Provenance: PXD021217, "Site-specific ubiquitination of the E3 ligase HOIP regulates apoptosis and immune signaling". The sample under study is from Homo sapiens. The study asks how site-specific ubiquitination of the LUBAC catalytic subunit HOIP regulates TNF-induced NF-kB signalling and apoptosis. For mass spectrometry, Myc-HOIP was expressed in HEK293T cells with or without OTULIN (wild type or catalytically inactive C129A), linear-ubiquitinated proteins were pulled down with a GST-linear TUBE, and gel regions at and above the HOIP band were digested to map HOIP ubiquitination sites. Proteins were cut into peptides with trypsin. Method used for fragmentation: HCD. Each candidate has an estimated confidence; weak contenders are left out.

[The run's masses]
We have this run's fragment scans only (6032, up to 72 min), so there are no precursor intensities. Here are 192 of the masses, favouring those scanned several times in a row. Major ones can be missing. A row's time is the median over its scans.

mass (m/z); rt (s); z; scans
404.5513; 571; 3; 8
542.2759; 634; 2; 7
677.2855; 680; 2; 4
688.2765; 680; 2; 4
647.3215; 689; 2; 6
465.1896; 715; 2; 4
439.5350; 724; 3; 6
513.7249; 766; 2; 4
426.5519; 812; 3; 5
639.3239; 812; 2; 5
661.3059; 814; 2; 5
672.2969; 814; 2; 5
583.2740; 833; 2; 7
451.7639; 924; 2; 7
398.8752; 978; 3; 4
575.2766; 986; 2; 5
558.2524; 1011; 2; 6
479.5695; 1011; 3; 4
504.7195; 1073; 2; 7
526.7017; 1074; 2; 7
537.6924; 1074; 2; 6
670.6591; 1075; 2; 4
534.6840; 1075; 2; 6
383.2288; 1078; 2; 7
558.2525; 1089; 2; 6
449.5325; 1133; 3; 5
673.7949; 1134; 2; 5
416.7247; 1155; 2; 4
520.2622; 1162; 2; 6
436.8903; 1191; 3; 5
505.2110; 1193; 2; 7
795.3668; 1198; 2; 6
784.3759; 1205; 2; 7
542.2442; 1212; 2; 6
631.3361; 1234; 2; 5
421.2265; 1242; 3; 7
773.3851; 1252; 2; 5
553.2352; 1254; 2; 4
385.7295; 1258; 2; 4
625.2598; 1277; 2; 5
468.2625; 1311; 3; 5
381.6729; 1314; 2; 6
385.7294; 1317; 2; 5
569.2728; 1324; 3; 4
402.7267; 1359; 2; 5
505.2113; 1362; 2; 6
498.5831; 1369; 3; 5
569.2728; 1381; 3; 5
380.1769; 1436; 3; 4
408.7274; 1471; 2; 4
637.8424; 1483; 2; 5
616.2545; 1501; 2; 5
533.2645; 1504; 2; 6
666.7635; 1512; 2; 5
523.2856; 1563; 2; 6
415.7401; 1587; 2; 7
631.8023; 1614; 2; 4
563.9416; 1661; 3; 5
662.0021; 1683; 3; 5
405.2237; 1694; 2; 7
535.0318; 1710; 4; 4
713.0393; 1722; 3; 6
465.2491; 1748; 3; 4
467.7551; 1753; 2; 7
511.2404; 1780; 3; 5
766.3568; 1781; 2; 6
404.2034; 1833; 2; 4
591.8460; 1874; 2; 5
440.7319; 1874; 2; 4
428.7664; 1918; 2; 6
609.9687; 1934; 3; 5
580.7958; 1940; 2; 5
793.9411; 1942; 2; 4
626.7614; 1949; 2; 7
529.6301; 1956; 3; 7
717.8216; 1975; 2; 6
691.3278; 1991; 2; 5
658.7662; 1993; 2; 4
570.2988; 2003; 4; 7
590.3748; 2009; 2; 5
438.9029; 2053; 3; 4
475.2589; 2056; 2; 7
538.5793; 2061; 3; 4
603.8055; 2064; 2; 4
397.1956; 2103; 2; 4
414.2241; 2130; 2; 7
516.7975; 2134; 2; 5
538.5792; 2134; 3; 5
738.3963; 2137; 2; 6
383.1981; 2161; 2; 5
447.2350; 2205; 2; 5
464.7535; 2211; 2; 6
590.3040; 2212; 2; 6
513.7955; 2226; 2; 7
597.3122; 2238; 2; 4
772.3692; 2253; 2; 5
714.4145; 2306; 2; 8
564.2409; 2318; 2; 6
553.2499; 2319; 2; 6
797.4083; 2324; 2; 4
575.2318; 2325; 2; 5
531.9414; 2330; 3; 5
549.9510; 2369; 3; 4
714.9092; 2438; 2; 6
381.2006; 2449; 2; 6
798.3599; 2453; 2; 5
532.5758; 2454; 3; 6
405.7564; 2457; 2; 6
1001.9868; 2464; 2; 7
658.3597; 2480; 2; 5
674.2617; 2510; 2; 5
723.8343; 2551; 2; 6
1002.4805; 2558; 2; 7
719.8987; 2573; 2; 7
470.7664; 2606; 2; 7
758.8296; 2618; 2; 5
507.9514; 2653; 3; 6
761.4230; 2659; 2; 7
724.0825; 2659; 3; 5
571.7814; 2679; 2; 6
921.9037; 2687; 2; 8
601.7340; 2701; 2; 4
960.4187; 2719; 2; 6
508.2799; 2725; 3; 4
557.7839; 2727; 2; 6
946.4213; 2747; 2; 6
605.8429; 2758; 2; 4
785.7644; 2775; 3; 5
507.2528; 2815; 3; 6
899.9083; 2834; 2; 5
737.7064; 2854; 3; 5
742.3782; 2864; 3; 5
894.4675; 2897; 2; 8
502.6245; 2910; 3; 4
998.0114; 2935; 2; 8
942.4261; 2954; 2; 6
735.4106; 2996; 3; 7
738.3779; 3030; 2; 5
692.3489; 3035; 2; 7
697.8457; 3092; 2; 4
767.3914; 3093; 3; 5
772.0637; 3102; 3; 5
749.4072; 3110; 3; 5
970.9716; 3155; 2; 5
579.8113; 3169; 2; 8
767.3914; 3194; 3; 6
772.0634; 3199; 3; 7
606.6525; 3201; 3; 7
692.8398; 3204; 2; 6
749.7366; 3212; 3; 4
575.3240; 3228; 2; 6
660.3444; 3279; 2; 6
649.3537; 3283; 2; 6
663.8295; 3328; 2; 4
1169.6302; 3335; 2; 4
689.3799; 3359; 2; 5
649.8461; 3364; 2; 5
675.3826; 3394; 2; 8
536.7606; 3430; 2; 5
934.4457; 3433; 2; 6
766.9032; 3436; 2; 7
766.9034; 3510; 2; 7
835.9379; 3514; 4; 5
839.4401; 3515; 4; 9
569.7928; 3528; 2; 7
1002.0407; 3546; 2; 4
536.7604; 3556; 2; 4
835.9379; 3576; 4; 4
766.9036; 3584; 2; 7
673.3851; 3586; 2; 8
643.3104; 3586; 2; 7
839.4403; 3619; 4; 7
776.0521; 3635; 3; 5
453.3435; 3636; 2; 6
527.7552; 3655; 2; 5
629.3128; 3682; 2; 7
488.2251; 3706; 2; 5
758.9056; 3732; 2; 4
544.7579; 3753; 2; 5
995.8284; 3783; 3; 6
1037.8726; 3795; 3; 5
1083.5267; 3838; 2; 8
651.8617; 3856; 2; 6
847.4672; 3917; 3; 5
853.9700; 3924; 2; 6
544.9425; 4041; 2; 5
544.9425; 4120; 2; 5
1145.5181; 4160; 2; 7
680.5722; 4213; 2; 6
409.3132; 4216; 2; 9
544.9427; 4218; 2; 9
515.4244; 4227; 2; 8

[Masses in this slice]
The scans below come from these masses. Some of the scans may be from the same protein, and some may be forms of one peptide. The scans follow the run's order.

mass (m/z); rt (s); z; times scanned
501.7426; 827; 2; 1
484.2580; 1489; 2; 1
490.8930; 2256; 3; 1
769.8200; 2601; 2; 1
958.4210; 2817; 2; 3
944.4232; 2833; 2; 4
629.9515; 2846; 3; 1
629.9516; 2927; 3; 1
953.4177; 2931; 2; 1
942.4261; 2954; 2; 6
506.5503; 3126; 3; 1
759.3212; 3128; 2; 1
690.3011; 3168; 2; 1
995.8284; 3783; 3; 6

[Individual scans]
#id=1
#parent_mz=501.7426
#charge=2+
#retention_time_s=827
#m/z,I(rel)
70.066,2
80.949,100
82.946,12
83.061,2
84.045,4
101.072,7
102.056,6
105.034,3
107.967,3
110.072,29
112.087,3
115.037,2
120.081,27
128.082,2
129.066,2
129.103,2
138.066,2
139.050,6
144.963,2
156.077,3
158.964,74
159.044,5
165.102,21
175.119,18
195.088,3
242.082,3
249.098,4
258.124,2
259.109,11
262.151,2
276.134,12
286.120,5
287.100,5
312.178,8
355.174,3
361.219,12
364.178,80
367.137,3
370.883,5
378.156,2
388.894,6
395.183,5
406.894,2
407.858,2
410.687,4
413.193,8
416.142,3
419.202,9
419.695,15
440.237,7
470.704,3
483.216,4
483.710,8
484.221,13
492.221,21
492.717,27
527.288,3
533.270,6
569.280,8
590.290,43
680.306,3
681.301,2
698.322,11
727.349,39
Likeliest peptide: FQHGGDVSR
Confidence: 0.99
Source protein: E3 ubiquitin-protein ligase RNF31 (RNF31, Q96EP0)
Peaks accounted for: 84.045 -> imm Q-NH3, 101.072 -> imm Q, 110.072 -> imm H, 112.087 -> imm R-NH3, 120.081 -> imm F, 175.119 -> y1, 195.088 -> internal-HG, 258.124 -> b2-H2O, 259.109 -> b2-NH3, 262.151 -> y2, 276.134 -> b2, 355.174 -> y7-H2O++, 361.219 -> y3, 364.178 -> y7++, 367.137 -> internal-HGGD, 395.183 -> b3-H2O, 413.193 -> b3, 419.202 -> y8-H2O++, 419.695 -> y8-NH3++, 533.270 -> y5, 590.290 -> y6, 727.349 -> y7

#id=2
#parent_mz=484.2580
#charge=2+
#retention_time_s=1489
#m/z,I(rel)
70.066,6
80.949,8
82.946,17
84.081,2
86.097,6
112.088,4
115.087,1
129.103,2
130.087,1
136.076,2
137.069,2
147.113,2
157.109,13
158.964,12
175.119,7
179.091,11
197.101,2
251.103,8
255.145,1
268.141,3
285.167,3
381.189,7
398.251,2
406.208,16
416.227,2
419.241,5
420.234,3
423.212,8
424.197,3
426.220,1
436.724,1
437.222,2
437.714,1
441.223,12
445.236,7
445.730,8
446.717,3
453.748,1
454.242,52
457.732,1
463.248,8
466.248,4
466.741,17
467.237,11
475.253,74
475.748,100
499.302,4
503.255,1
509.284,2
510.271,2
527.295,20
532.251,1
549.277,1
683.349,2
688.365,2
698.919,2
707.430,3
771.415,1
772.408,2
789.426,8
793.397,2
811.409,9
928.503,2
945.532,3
Likeliest peptide: QRLEPFR and a sodium ion in place of a proton (+21.982 Da), position not fixed by the fragments
Confidence: 0.50
Source protein: E3 ubiquitin-protein ligase RNF31 (RNF31, Q96EP0), if the peptide is right
Peaks accounted for: 70.066 -> imm P, 86.097 -> imm L/I, 112.088 -> imm R-NH3, 157.109 -> y1-H2O, 175.119 -> y1, 268.141 -> b2-NH3, 285.167 -> b2, 398.251 -> b3, 419.241 -> y3, 420.234 -> y6++, 475.253 -> parent-H2O++, 475.748 -> parent-NH3++, 532.251 -> b4-NH3, 549.277 -> b4, 683.349 -> y5, 793.397 -> b6

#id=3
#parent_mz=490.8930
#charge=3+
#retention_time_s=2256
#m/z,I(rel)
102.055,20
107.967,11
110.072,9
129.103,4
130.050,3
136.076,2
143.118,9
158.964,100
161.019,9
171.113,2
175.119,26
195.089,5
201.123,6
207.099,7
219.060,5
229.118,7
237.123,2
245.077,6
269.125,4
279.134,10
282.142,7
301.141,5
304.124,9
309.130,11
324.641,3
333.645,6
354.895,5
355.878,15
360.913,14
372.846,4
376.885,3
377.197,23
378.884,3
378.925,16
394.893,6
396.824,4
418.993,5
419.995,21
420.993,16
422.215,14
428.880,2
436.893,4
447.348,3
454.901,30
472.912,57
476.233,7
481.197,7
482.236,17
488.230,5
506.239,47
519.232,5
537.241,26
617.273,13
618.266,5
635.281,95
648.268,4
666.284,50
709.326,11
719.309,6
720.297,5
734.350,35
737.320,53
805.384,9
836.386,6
Likeliest peptide: HGNLDEAVEECVR
Confidence: 0.90
Source protein: E3 ubiquitin-protein ligase RNF31 (RNF31, Q96EP0)
Peaks accounted for: 102.055 -> imm E, 110.072 -> imm H, 143.118 -> internal-AV-CO, 171.113 -> internal-AV, 175.119 -> y1, 195.089 -> b2, 201.123 -> internal-LD-CO, 229.118 -> internal-LD, 245.077 -> internal-DE, 269.125 -> b5++, 309.130 -> b3, 324.641 -> b6-H2O++, 333.645 -> b6++, 377.197 -> y3, 422.215 -> b4, 488.230 -> y4-H2O, 506.239 -> y4, 519.232 -> b5-H2O, 537.241 -> b5, 617.273 -> y5-H2O, 635.281 -> y5, 648.268 -> b6-H2O, 666.284 -> b6, 709.326 -> a7, 719.309 -> b7-H2O, 720.297 -> b7-NH3, 734.350 -> y6, 737.320 -> b7, 805.384 -> y7, 836.386 -> b8

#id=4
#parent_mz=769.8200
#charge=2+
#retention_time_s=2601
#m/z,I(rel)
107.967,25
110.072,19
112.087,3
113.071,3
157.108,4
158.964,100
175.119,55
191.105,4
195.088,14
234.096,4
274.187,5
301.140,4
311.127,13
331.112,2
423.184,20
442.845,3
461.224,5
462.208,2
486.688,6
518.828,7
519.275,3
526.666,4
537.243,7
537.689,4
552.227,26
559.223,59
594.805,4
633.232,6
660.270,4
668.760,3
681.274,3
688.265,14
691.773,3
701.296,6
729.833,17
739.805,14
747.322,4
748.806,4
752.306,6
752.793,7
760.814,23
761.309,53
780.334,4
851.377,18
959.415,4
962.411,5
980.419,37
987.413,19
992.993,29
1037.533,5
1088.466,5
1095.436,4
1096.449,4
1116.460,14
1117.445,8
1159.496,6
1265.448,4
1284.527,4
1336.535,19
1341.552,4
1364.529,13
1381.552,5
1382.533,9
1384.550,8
Likeliest peptide: no reliable match

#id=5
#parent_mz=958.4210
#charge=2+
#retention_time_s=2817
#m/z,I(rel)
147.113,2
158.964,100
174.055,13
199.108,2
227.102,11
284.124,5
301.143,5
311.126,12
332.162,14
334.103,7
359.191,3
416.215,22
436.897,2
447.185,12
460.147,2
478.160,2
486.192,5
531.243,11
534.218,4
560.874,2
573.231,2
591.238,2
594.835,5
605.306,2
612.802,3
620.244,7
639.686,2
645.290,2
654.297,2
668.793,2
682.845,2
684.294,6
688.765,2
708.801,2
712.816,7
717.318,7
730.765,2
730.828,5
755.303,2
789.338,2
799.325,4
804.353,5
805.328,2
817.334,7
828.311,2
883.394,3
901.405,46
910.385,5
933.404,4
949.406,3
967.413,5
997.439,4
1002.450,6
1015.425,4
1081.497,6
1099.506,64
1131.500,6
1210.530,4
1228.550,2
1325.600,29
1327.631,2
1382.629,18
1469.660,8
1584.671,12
Likeliest peptide: LW[Dioxidation]DSGPEPTPSWDGPDK
Confidence: 0.90
Source protein: E3 ubiquitin-protein ligase RNF31 (RNF31, Q96EP0)
Peaks accounted for: 147.113 -> y1, 199.108 -> internal-PT, 227.102 -> internal-PE, 284.124 -> internal-GPE, 332.162 -> b2, 334.103 -> internal-W[Dioxidation]D, 359.191 -> y3, 416.215 -> y4, 447.185 -> b3, 478.160 -> internal-W[Dioxidation]DSG, 531.243 -> y5, 534.218 -> b4, 573.231 -> b5-H2O, 591.238 -> b5, 654.297 -> y12-H2O++, 684.294 -> internal-PTPSWD, 717.318 -> y6, 789.338 -> a7, 799.325 -> b7-H2O, 804.353 -> y7, 817.334 -> b7, 883.394 -> y8-H2O, 901.405 -> y8, 949.406 -> parent-H2O++, 997.439 -> b9-H2O, 1002.450 -> y9, 1015.425 -> b9, 1081.497 -> y10-H2O, 1099.506 -> y10, 1210.530 -> y11-H2O, 1228.550 -> y11, 1325.600 -> y12, 1382.629 -> y13, 1469.660 -> y14, 1584.671 -> y15

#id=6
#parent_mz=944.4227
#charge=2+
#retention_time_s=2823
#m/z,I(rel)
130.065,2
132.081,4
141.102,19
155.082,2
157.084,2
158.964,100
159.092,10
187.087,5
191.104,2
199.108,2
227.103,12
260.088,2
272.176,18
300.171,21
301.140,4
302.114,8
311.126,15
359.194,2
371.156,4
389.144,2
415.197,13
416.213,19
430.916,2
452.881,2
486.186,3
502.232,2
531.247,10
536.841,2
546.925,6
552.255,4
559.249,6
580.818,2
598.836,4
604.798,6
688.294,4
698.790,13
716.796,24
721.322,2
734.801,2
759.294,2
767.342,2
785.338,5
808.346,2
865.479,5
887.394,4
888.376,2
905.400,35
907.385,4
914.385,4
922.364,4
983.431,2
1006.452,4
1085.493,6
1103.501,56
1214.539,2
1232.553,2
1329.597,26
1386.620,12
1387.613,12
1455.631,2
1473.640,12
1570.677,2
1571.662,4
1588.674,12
Relative to scan 5, the neutral mass is about 28.00 Da lighter. Recurring here: scan 5's y3, y4 and y5.
Likeliest peptide: LWDSGPEPTPSW[Trp->Kynurenin]DGPDK
Confidence: 0.90
Source protein: E3 ubiquitin-protein ligase RNF31 (RNF31, Q96EP0)
Peaks accounted for: 155.082 -> internal-GP, 159.092 -> imm W, 199.108 -> internal-PT, 227.103 -> internal-PE, 260.088 -> internal-DSG, 272.176 -> a2, 300.171 -> b2, 302.114 -> internal-WD, 359.194 -> y3, 371.156 -> internal-SGPE, 389.144 -> internal-WDS, 415.197 -> b3, 416.213 -> y4, 502.232 -> b4, 531.247 -> y5, 552.255 -> y10++, 559.249 -> b5, 688.294 -> internal-PTPSW[Trp->Kynurenin]D, 721.322 -> y6, 767.342 -> b7-H2O, 785.338 -> b7, 808.346 -> y7, 887.394 -> y8-H2O, 888.376 -> y8-NH3, 905.400 -> y8, 983.431 -> b9, 1006.452 -> y9, 1085.493 -> y10-H2O, 1103.501 -> y10, 1214.539 -> y11-H2O, 1232.553 -> y11, 1329.597 -> y12, 1386.620 -> y13, 1387.613 -> y13 iso1, 1455.631 -> y14-H2O, 1473.640 -> y14, 1570.677 -> y15-H2O, 1571.662 -> y15-NH3, 1588.674 -> y15

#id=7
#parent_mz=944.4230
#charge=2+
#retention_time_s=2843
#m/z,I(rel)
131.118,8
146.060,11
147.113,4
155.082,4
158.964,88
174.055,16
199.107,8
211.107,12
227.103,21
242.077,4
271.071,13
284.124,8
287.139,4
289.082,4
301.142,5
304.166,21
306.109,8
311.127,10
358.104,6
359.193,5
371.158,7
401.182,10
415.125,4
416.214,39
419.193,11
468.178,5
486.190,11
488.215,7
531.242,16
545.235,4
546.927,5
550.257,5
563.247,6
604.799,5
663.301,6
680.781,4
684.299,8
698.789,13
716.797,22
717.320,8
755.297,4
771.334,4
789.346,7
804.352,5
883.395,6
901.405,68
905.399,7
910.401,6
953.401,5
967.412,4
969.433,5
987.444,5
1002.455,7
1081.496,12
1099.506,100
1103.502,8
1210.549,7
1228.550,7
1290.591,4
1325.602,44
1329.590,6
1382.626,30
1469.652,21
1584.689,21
The same precursor as scan 6 and at about the same time. A modification may sit on another residue here, which would move the fragments between the two sites. The peaks in common include scan 6's y3, y4 and y5.
Likeliest peptide: LW[Trp->Kynurenin]DSGPEPTPSWDGPDK
Confidence: 0.90
Source protein: E3 ubiquitin-protein ligase RNF31 (RNF31, Q96EP0)
Peaks accounted for: 147.113 -> y1, 155.082 -> internal-GP, 199.107 -> internal-PT, 227.103 -> internal-PE, 284.124 -> internal-GPE, 304.166 -> b2, 306.109 -> internal-W[Trp->Kynurenin]D, 359.193 -> y3, 371.158 -> internal-SGPE, 401.182 -> b3-H2O, 416.214 -> y4, 419.193 -> b3, 488.215 -> b4-H2O, 531.242 -> y5, 545.235 -> b5-H2O, 550.257 -> y10++, 563.247 -> b5, 663.301 -> y12++, 684.299 -> internal-PTPSWD, 717.320 -> y6, 771.334 -> b7-H2O, 789.346 -> b7, 804.352 -> y7, 883.395 -> y8-H2O, 901.405 -> y8, 969.433 -> b9-H2O, 987.444 -> b9, 1002.455 -> y9, 1081.496 -> y10-H2O, 1099.506 -> y10, 1210.549 -> y11-H2O, 1228.550 -> y11, 1325.602 -> y12, 1382.626 -> y13, 1469.652 -> y14, 1584.689 -> y15

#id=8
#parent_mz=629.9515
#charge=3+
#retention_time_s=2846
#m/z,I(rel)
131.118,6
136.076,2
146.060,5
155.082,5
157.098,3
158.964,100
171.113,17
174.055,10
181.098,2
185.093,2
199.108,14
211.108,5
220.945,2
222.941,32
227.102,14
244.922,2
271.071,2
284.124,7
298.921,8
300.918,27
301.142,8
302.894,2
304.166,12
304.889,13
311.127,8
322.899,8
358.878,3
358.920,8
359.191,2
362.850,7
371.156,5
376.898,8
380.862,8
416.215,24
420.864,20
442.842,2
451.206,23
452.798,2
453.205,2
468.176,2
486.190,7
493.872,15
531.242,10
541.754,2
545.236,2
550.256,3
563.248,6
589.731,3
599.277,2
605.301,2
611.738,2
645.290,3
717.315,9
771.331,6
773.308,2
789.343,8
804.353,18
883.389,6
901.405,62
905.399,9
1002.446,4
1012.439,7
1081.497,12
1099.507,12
The same neutral mass as scan 7, in a different charge state and at about the same time. Recurring here: scan 7's y4, y5, y6, y7, y8, y9, y10 and y10++.
Likeliest peptide: LW[Trp->Kynurenin]DSGPEPTPSWDGPDK
Confidence: 0.90
Source protein: E3 ubiquitin-protein ligase RNF31 (RNF31, Q96EP0)
Peaks accounted for: 284.124 -> internal-GPE, 304.166 -> b2, 359.191 -> y3, 371.156 -> internal-SGPE, 416.215 -> y4, 451.206 -> y8++, 531.242 -> y5, 545.236 -> b5-H2O, 550.256 -> y10++, 563.248 -> b5, 717.315 -> y6, 771.331 -> b7-H2O, 789.343 -> b7, 804.353 -> y7, 883.389 -> y8-H2O, 901.405 -> y8, 1002.446 -> y9, 1081.497 -> y10-H2O, 1099.507 -> y10

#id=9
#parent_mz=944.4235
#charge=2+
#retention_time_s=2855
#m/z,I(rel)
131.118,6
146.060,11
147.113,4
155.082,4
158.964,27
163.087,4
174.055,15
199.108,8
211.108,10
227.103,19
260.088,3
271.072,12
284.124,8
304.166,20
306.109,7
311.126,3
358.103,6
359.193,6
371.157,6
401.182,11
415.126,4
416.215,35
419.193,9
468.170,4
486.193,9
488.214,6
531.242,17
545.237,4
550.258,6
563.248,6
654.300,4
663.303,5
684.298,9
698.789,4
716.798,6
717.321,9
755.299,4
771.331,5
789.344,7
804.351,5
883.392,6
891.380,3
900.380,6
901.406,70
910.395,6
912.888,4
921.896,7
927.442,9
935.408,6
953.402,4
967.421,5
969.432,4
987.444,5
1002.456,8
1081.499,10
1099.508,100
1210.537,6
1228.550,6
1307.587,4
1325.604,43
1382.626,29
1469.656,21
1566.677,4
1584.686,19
Same neutral mass as scan 8, in a different charge state and at about the same time. Recurring here: that scan's y4, y5, y6, y7, y8, y9, y10 and y10++.
Likeliest peptide: LW[Trp->Kynurenin]DSGPEPTPSWDGPDK
Confidence: 0.90
Source protein: E3 ubiquitin-protein ligase RNF31 (RNF31, Q96EP0)
Peaks accounted for: 147.113 -> y1, 155.082 -> internal-GP, 199.108 -> internal-PT, 227.103 -> internal-PE, 260.088 -> internal-DSG, 284.124 -> internal-GPE, 304.166 -> b2, 306.109 -> internal-W[Trp->Kynurenin]D, 359.193 -> y3, 371.157 -> internal-SGPE, 401.182 -> b3-H2O, 416.215 -> y4, 419.193 -> b3, 488.214 -> b4-H2O, 531.242 -> y5, 545.237 -> b5-H2O, 550.258 -> y10++, 563.248 -> b5, 654.300 -> y12-H2O++, 663.303 -> y12++, 684.298 -> internal-PTPSWD, 717.321 -> y6, 771.331 -> b7-H2O, 789.344 -> b7, 804.351 -> y7, 883.392 -> y8-H2O, 901.406 -> y8, 969.432 -> b9-H2O, 987.444 -> b9, 1002.456 -> y9, 1081.499 -> y10-H2O, 1099.508 -> y10, 1210.537 -> y11-H2O, 1228.550 -> y11, 1307.587 -> y12-H2O, 1325.604 -> y12, 1382.626 -> y13, 1469.656 -> y14, 1566.677 -> y15-H2O, 1584.686 -> y15

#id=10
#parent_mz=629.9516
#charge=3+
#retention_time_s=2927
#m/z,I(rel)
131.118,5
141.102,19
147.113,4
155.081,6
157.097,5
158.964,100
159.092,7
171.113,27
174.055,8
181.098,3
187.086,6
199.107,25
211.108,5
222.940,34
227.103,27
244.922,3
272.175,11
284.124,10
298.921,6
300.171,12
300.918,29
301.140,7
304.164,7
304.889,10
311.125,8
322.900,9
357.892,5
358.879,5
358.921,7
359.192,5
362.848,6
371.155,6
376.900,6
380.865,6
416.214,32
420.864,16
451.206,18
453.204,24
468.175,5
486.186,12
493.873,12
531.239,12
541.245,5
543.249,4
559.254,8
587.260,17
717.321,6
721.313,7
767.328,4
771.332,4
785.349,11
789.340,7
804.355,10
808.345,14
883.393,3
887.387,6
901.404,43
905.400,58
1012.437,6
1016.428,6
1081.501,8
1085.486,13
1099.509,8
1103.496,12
The same precursor as scan 8. A modification may sit on another residue here, which would move the fragments between the two sites. Shared peaks include scan 8's y3, y4 and y5.
Likeliest peptide: LWDSGPEPTPSW[Trp->Kynurenin]DGPDK
Confidence: 0.80
Source protein: E3 ubiquitin-protein ligase RNF31 (RNF31, Q96EP0), if the peptide is right
Peaks accounted for: 147.113 -> y1, 159.092 -> imm W, 272.175 -> a2, 284.124 -> internal-GPE, 300.171 -> b2, 359.192 -> y3, 371.155 -> internal-SGPE, 416.214 -> y4, 453.204 -> y8++, 531.239 -> y5, 541.245 -> b5-H2O, 543.249 -> y10-H2O++, 559.254 -> b5, 721.313 -> y6, 767.328 -> b7-H2O, 785.349 -> b7, 808.345 -> y7, 887.387 -> y8-H2O, 905.400 -> y8, 1085.486 -> y10-H2O, 1103.496 -> y10

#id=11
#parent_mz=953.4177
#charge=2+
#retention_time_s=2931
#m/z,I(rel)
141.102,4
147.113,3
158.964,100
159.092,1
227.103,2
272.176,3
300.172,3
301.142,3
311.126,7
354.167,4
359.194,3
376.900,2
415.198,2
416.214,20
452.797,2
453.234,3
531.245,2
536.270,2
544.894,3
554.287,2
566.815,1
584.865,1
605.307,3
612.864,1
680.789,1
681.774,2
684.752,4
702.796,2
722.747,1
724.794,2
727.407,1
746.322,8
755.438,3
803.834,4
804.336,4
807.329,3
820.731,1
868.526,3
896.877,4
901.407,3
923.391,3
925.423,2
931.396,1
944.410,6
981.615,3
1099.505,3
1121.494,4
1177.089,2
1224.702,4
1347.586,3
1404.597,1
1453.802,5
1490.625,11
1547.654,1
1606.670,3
Against scan 5, the neutral mass is about 10.01 Da lighter. The peaks in common include scan 5's y1, y3, y4, y5, y8 and y10. Shifted by that mass: scan 5's b7 to 807.329.
Likeliest peptide: LWDSGPEPTPSWDGPDK, carrying a sodium ion in place of a proton (+21.982 Da) at an undetermined site
Confidence: 0.90
Source protein: E3 ubiquitin-protein ligase RNF31 (RNF31, Q96EP0)
Peaks accounted for: 147.113 -> y1, 159.092 -> imm W, 272.176 -> a2, 300.172 -> b2, 359.194 -> y3, 415.198 -> b3, 416.214 -> y4, 531.245 -> y5, 746.322 -> y14++, 803.834 -> y15++, 804.336 -> y15++ iso1, 807.329 -> b7, 896.877 -> y16++, 901.407 -> y8, 944.410 -> parent-H2O++, 1099.505 -> y10, 1347.586 -> y12, 1404.597 -> y13, 1490.625 -> b13, 1547.654 -> b14, 1606.670 -> y15

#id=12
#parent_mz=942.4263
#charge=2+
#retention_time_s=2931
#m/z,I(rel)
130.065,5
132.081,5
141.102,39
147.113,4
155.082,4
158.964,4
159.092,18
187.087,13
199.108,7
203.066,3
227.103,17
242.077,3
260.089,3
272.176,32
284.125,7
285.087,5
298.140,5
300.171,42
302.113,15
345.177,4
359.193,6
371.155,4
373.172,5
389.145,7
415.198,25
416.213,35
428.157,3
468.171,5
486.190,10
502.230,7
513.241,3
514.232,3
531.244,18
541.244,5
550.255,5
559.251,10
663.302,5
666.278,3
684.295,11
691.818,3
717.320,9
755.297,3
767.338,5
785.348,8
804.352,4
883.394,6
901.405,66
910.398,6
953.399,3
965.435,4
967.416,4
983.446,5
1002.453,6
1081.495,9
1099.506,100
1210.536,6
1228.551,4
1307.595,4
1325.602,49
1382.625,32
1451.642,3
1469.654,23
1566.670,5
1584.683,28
Against scan 6, this peptide measures about 3.99 Da lighter. The peaks in common include that scan's b3, b4, b5, b7, b9, y3, y4 and y5. Shifted by that mass: that scan's y6 to 717.320, y7 to 804.352, y8 to 901.405, y9 to 1002.453, y10 to 1099.506.
Likeliest peptide: LWDSGPEPTPSWDGPDK
Confidence: 0.99
Source protein: E3 ubiquitin-protein ligase RNF31 (RNF31, Q96EP0)
Peaks accounted for: 147.113 -> y1, 155.082 -> internal-GP, 159.092 -> imm W, 199.108 -> internal-PT, 203.066 -> internal-DS, 227.103 -> internal-PE, 242.077 -> internal-DSG-H2O, 260.089 -> internal-DSG, 272.176 -> a2, 284.125 -> internal-GPE, 300.171 -> b2, 302.113 -> internal-WD, 359.193 -> y3, 371.155 -> internal-SGPE, 389.145 -> internal-WDS, 415.198 -> b3, 416.213 -> y4, 502.230 -> b4, 531.244 -> y5, 541.244 -> b5-H2O, 550.255 -> y10++, 559.251 -> b5, 663.302 -> y12++, 684.295 -> internal-PTPSWD, 691.818 -> y13++, 717.320 -> y6, 767.338 -> b7-H2O, 785.348 -> b7, 804.352 -> y7, 883.394 -> y8-H2O, 901.405 -> y8, 965.435 -> b9-H2O, 983.446 -> b9, 1002.453 -> y9, 1081.495 -> y10-H2O, 1099.506 -> y10, 1210.536 -> y11-H2O, 1228.551 -> y11, 1307.595 -> y12-H2O, 1325.602 -> y12, 1382.625 -> y13, 1451.642 -> y14-H2O, 1469.654 -> y14, 1566.670 -> y15-H2O, 1584.683 -> y15

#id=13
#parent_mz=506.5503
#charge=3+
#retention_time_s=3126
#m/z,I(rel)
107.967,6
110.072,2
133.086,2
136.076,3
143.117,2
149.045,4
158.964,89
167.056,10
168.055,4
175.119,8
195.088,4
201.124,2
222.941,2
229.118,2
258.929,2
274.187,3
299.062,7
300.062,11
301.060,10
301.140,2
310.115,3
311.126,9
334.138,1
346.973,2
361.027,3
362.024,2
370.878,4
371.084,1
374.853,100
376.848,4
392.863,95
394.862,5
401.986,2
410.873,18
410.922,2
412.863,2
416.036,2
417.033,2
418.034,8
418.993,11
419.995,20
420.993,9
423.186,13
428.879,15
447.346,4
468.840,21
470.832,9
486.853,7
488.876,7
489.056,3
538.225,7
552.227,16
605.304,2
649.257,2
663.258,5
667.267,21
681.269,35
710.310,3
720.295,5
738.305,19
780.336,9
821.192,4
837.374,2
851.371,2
Likeliest peptide: HGN[+0.9840]LDEAVEEC[+45.9877]VR
Confidence: 0.90
Source protein: E3 ubiquitin-protein ligase RNF31 (RNF31, Q96EP0)
Peaks accounted for: 110.072 -> imm H, 175.119 -> y1, 195.088 -> b2, 274.187 -> y2, 310.115 -> b3, 334.138 -> b6++, 423.186 -> y3, 538.225 -> b5, 552.227 -> y4, 649.257 -> b6-H2O, 663.258 -> y5-H2O, 667.267 -> b6, 681.269 -> y5, 710.310 -> a7, 720.295 -> b7-H2O, 738.305 -> b7, 780.336 -> y6, 837.374 -> b8, 851.371 -> y7

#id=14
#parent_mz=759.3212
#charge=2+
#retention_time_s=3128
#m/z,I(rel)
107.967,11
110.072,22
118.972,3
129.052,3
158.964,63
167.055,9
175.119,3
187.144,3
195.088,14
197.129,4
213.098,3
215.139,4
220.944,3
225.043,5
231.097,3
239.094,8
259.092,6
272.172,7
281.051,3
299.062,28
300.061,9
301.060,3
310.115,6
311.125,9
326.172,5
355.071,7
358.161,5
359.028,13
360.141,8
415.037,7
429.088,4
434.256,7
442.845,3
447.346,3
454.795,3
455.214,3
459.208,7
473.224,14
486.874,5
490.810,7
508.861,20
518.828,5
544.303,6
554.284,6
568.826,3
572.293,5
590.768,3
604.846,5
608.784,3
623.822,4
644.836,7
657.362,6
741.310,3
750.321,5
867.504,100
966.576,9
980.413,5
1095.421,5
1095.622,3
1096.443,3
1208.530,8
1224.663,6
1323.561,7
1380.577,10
Same neutral mass as scan 13, at another charge and at about the same time. Shared peaks include that scan's b2, b3 and y1.
Likeliest peptide: HGN[+0.9840]LDEAVEEC[+45.9877]VR
Confidence: 0.55
Source protein: E3 ubiquitin-protein ligase RNF31 (RNF31, Q96EP0), if the peptide is right
Peaks accounted for: 110.072 -> imm H, 175.119 -> y1, 195.088 -> b2, 310.115 -> b3, 750.321 -> parent-H2O++, 980.413 -> y8, 1208.530 -> y10, 1323.561 -> y11, 1380.577 -> y12

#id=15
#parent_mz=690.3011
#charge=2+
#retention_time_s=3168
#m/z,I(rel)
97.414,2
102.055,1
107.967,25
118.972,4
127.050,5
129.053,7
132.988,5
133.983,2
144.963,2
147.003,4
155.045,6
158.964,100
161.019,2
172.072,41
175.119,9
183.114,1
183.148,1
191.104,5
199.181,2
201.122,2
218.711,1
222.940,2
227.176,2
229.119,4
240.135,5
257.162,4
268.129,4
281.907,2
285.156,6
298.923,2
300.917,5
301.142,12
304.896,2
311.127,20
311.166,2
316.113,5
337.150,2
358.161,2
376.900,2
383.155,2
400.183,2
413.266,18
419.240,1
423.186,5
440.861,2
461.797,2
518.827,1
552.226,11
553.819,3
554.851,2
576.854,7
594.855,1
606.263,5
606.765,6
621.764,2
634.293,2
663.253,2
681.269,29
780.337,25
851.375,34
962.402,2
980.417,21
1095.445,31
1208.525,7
Compared with scan 13, this peptide measures about 138.04 Da lighter. Shared peaks include scan 13's y1, y3, y4, y5, y6 and y7. Shifted by that mass: scan 13's b3 to 172.072 (b2 here), b5 to 400.183 (b4 here).
Likeliest peptide: GNLDEAVEEC[+45.9877]VR
Confidence: 0.90
Source protein: E3 ubiquitin-protein ligase RNF31 (RNF31, Q96EP0)
Peaks accounted for: 102.055 -> imm E, 155.045 -> b2-NH3, 172.072 -> b2, 175.119 -> y1, 201.122 -> internal-LD-CO, 229.119 -> internal-LD, 257.162 -> a3, 268.129 -> b3-NH3, 285.156 -> b3, 316.113 -> internal-DEA, 358.161 -> internal-LDE, 383.155 -> b4-NH3, 400.183 -> b4, 423.186 -> y3, 552.226 -> y4, 663.253 -> y5-H2O, 681.269 -> y5, 780.337 -> y6, 851.375 -> y7, 962.402 -> y8-H2O, 980.417 -> y8, 1095.445 -> y9, 1208.525 -> y10

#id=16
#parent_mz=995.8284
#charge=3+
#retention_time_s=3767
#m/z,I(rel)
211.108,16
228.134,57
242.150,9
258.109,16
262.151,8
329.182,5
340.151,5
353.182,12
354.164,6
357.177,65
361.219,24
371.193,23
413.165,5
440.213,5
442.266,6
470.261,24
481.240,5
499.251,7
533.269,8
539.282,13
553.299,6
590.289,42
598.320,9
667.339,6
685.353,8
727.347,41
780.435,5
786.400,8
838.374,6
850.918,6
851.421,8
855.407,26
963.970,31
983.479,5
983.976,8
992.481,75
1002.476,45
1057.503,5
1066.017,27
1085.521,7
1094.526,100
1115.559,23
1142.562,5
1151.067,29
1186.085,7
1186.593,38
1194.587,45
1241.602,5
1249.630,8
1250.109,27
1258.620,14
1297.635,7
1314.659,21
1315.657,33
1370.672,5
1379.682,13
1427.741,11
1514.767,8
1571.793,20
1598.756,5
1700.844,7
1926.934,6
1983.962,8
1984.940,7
Against scan 1, the neutral mass is about 1982.99 Da heavier. Shared peaks include that scan's y2, y3, y5, y6 and y7.
Likeliest peptide: VQELQSLGFGPEEGSLQALFQHGGDVSR
Confidence: 0.99
Source protein: E3 ubiquitin-protein ligase RNF31 (RNF31, Q96EP0)
Peaks accounted for: 211.108 -> b2-NH3, 228.134 -> b2, 242.150 -> internal-LQ, 258.109 -> internal-QE, 262.151 -> y2, 329.182 -> a3, 340.151 -> b3-NH3, 353.182 -> internal-QEL-H2O, 357.177 -> b3, 361.219 -> y3, 371.193 -> internal-QEL, 413.165 -> internal-GPEE, 442.266 -> a4, 470.261 -> b4, 499.251 -> internal-QELQ, 533.269 -> y5, 590.289 -> y6, 598.320 -> b5, 667.339 -> b6-H2O, 685.353 -> b6, 727.347 -> y7, 786.400 -> y15++, 838.374 -> y8-NH3, 850.918 -> y16++, 851.421 -> y16++ iso1, 855.407 -> y8, 963.970 -> y18++, 983.479 -> y19-H2O++, 983.976 -> y19-H2O++ iso1, 992.481 -> y19++, 1002.476 -> y9, 1057.503 -> y20-NH3++, 1066.017 -> y20++, 1085.521 -> y21-H2O++, 1094.526 -> y21++, 1115.559 -> y10, 1142.562 -> y22-NH3++, 1151.067 -> y22++, 1186.593 -> y11, 1194.587 -> y23++, 1250.109 -> y24-NH3++, 1258.620 -> y24++, 1297.635 -> y12-NH3, 1314.659 -> y12, 1315.657 -> y12 iso1, 1370.672 -> y26-H2O++, 1379.682 -> y26++, 1427.741 -> y13, 1514.767 -> y14, 1571.793 -> y15, 1700.844 -> y16, 1926.934 -> y18, 1983.962 -> y19

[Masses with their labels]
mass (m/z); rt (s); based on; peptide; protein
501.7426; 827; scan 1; FQHGGDVSR; RNF31
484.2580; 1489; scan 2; QRLEPFR plus a sodium ion in place of a proton (+21.982 Da), site not determined (uncertain); RNF31, if the peptide is right
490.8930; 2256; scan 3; HGNLDEAVEECVR; RNF31
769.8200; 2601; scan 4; unknown; -
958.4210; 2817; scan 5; LW[Dioxidation]DSGPEPTPSWDGPDK; RNF31
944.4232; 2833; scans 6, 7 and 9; LWDSGPEPTPSW[Trp->Kynurenin]DGPDK; RNF31
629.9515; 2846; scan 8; LW[Trp->Kynurenin]DSGPEPTPSWDGPDK; RNF31
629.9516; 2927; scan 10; LWDSGPEPTPSW[Trp->Kynurenin]DGPDK (uncertain); RNF31, if the peptide is right
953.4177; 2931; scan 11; LWDSGPEPTPSWDGPDK + a sodium ion in place of a proton (+21.982 Da) (site open); RNF31
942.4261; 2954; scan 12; LWDSGPEPTPSWDGPDK; RNF31
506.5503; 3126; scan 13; HGN[+0.9840]LDEAVEEC[+45.9877]VR; RNF31
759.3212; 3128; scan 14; HGN[+0.9840]LDEAVEEC[+45.9877]VR (uncertain); RNF31, if the peptide is right
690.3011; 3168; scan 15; GNLDEAVEEC[+45.9877]VR; RNF31
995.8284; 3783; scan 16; VQELQSLGFGPEEGSLQALFQHGGDVSR; RNF31

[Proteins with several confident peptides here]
- Scans 1, 3, 5, 6, 7, 8, 9, 11, 12, 13, 15 and 16: 5 peptides of E3 ubiquitin-protein ligase RNF31 (RNF31, Q96EP0). These scans cover residues 562-574, 580-607 and 624-640 of its 1072 residues. Scans 2, 10 and 14 may belong here too.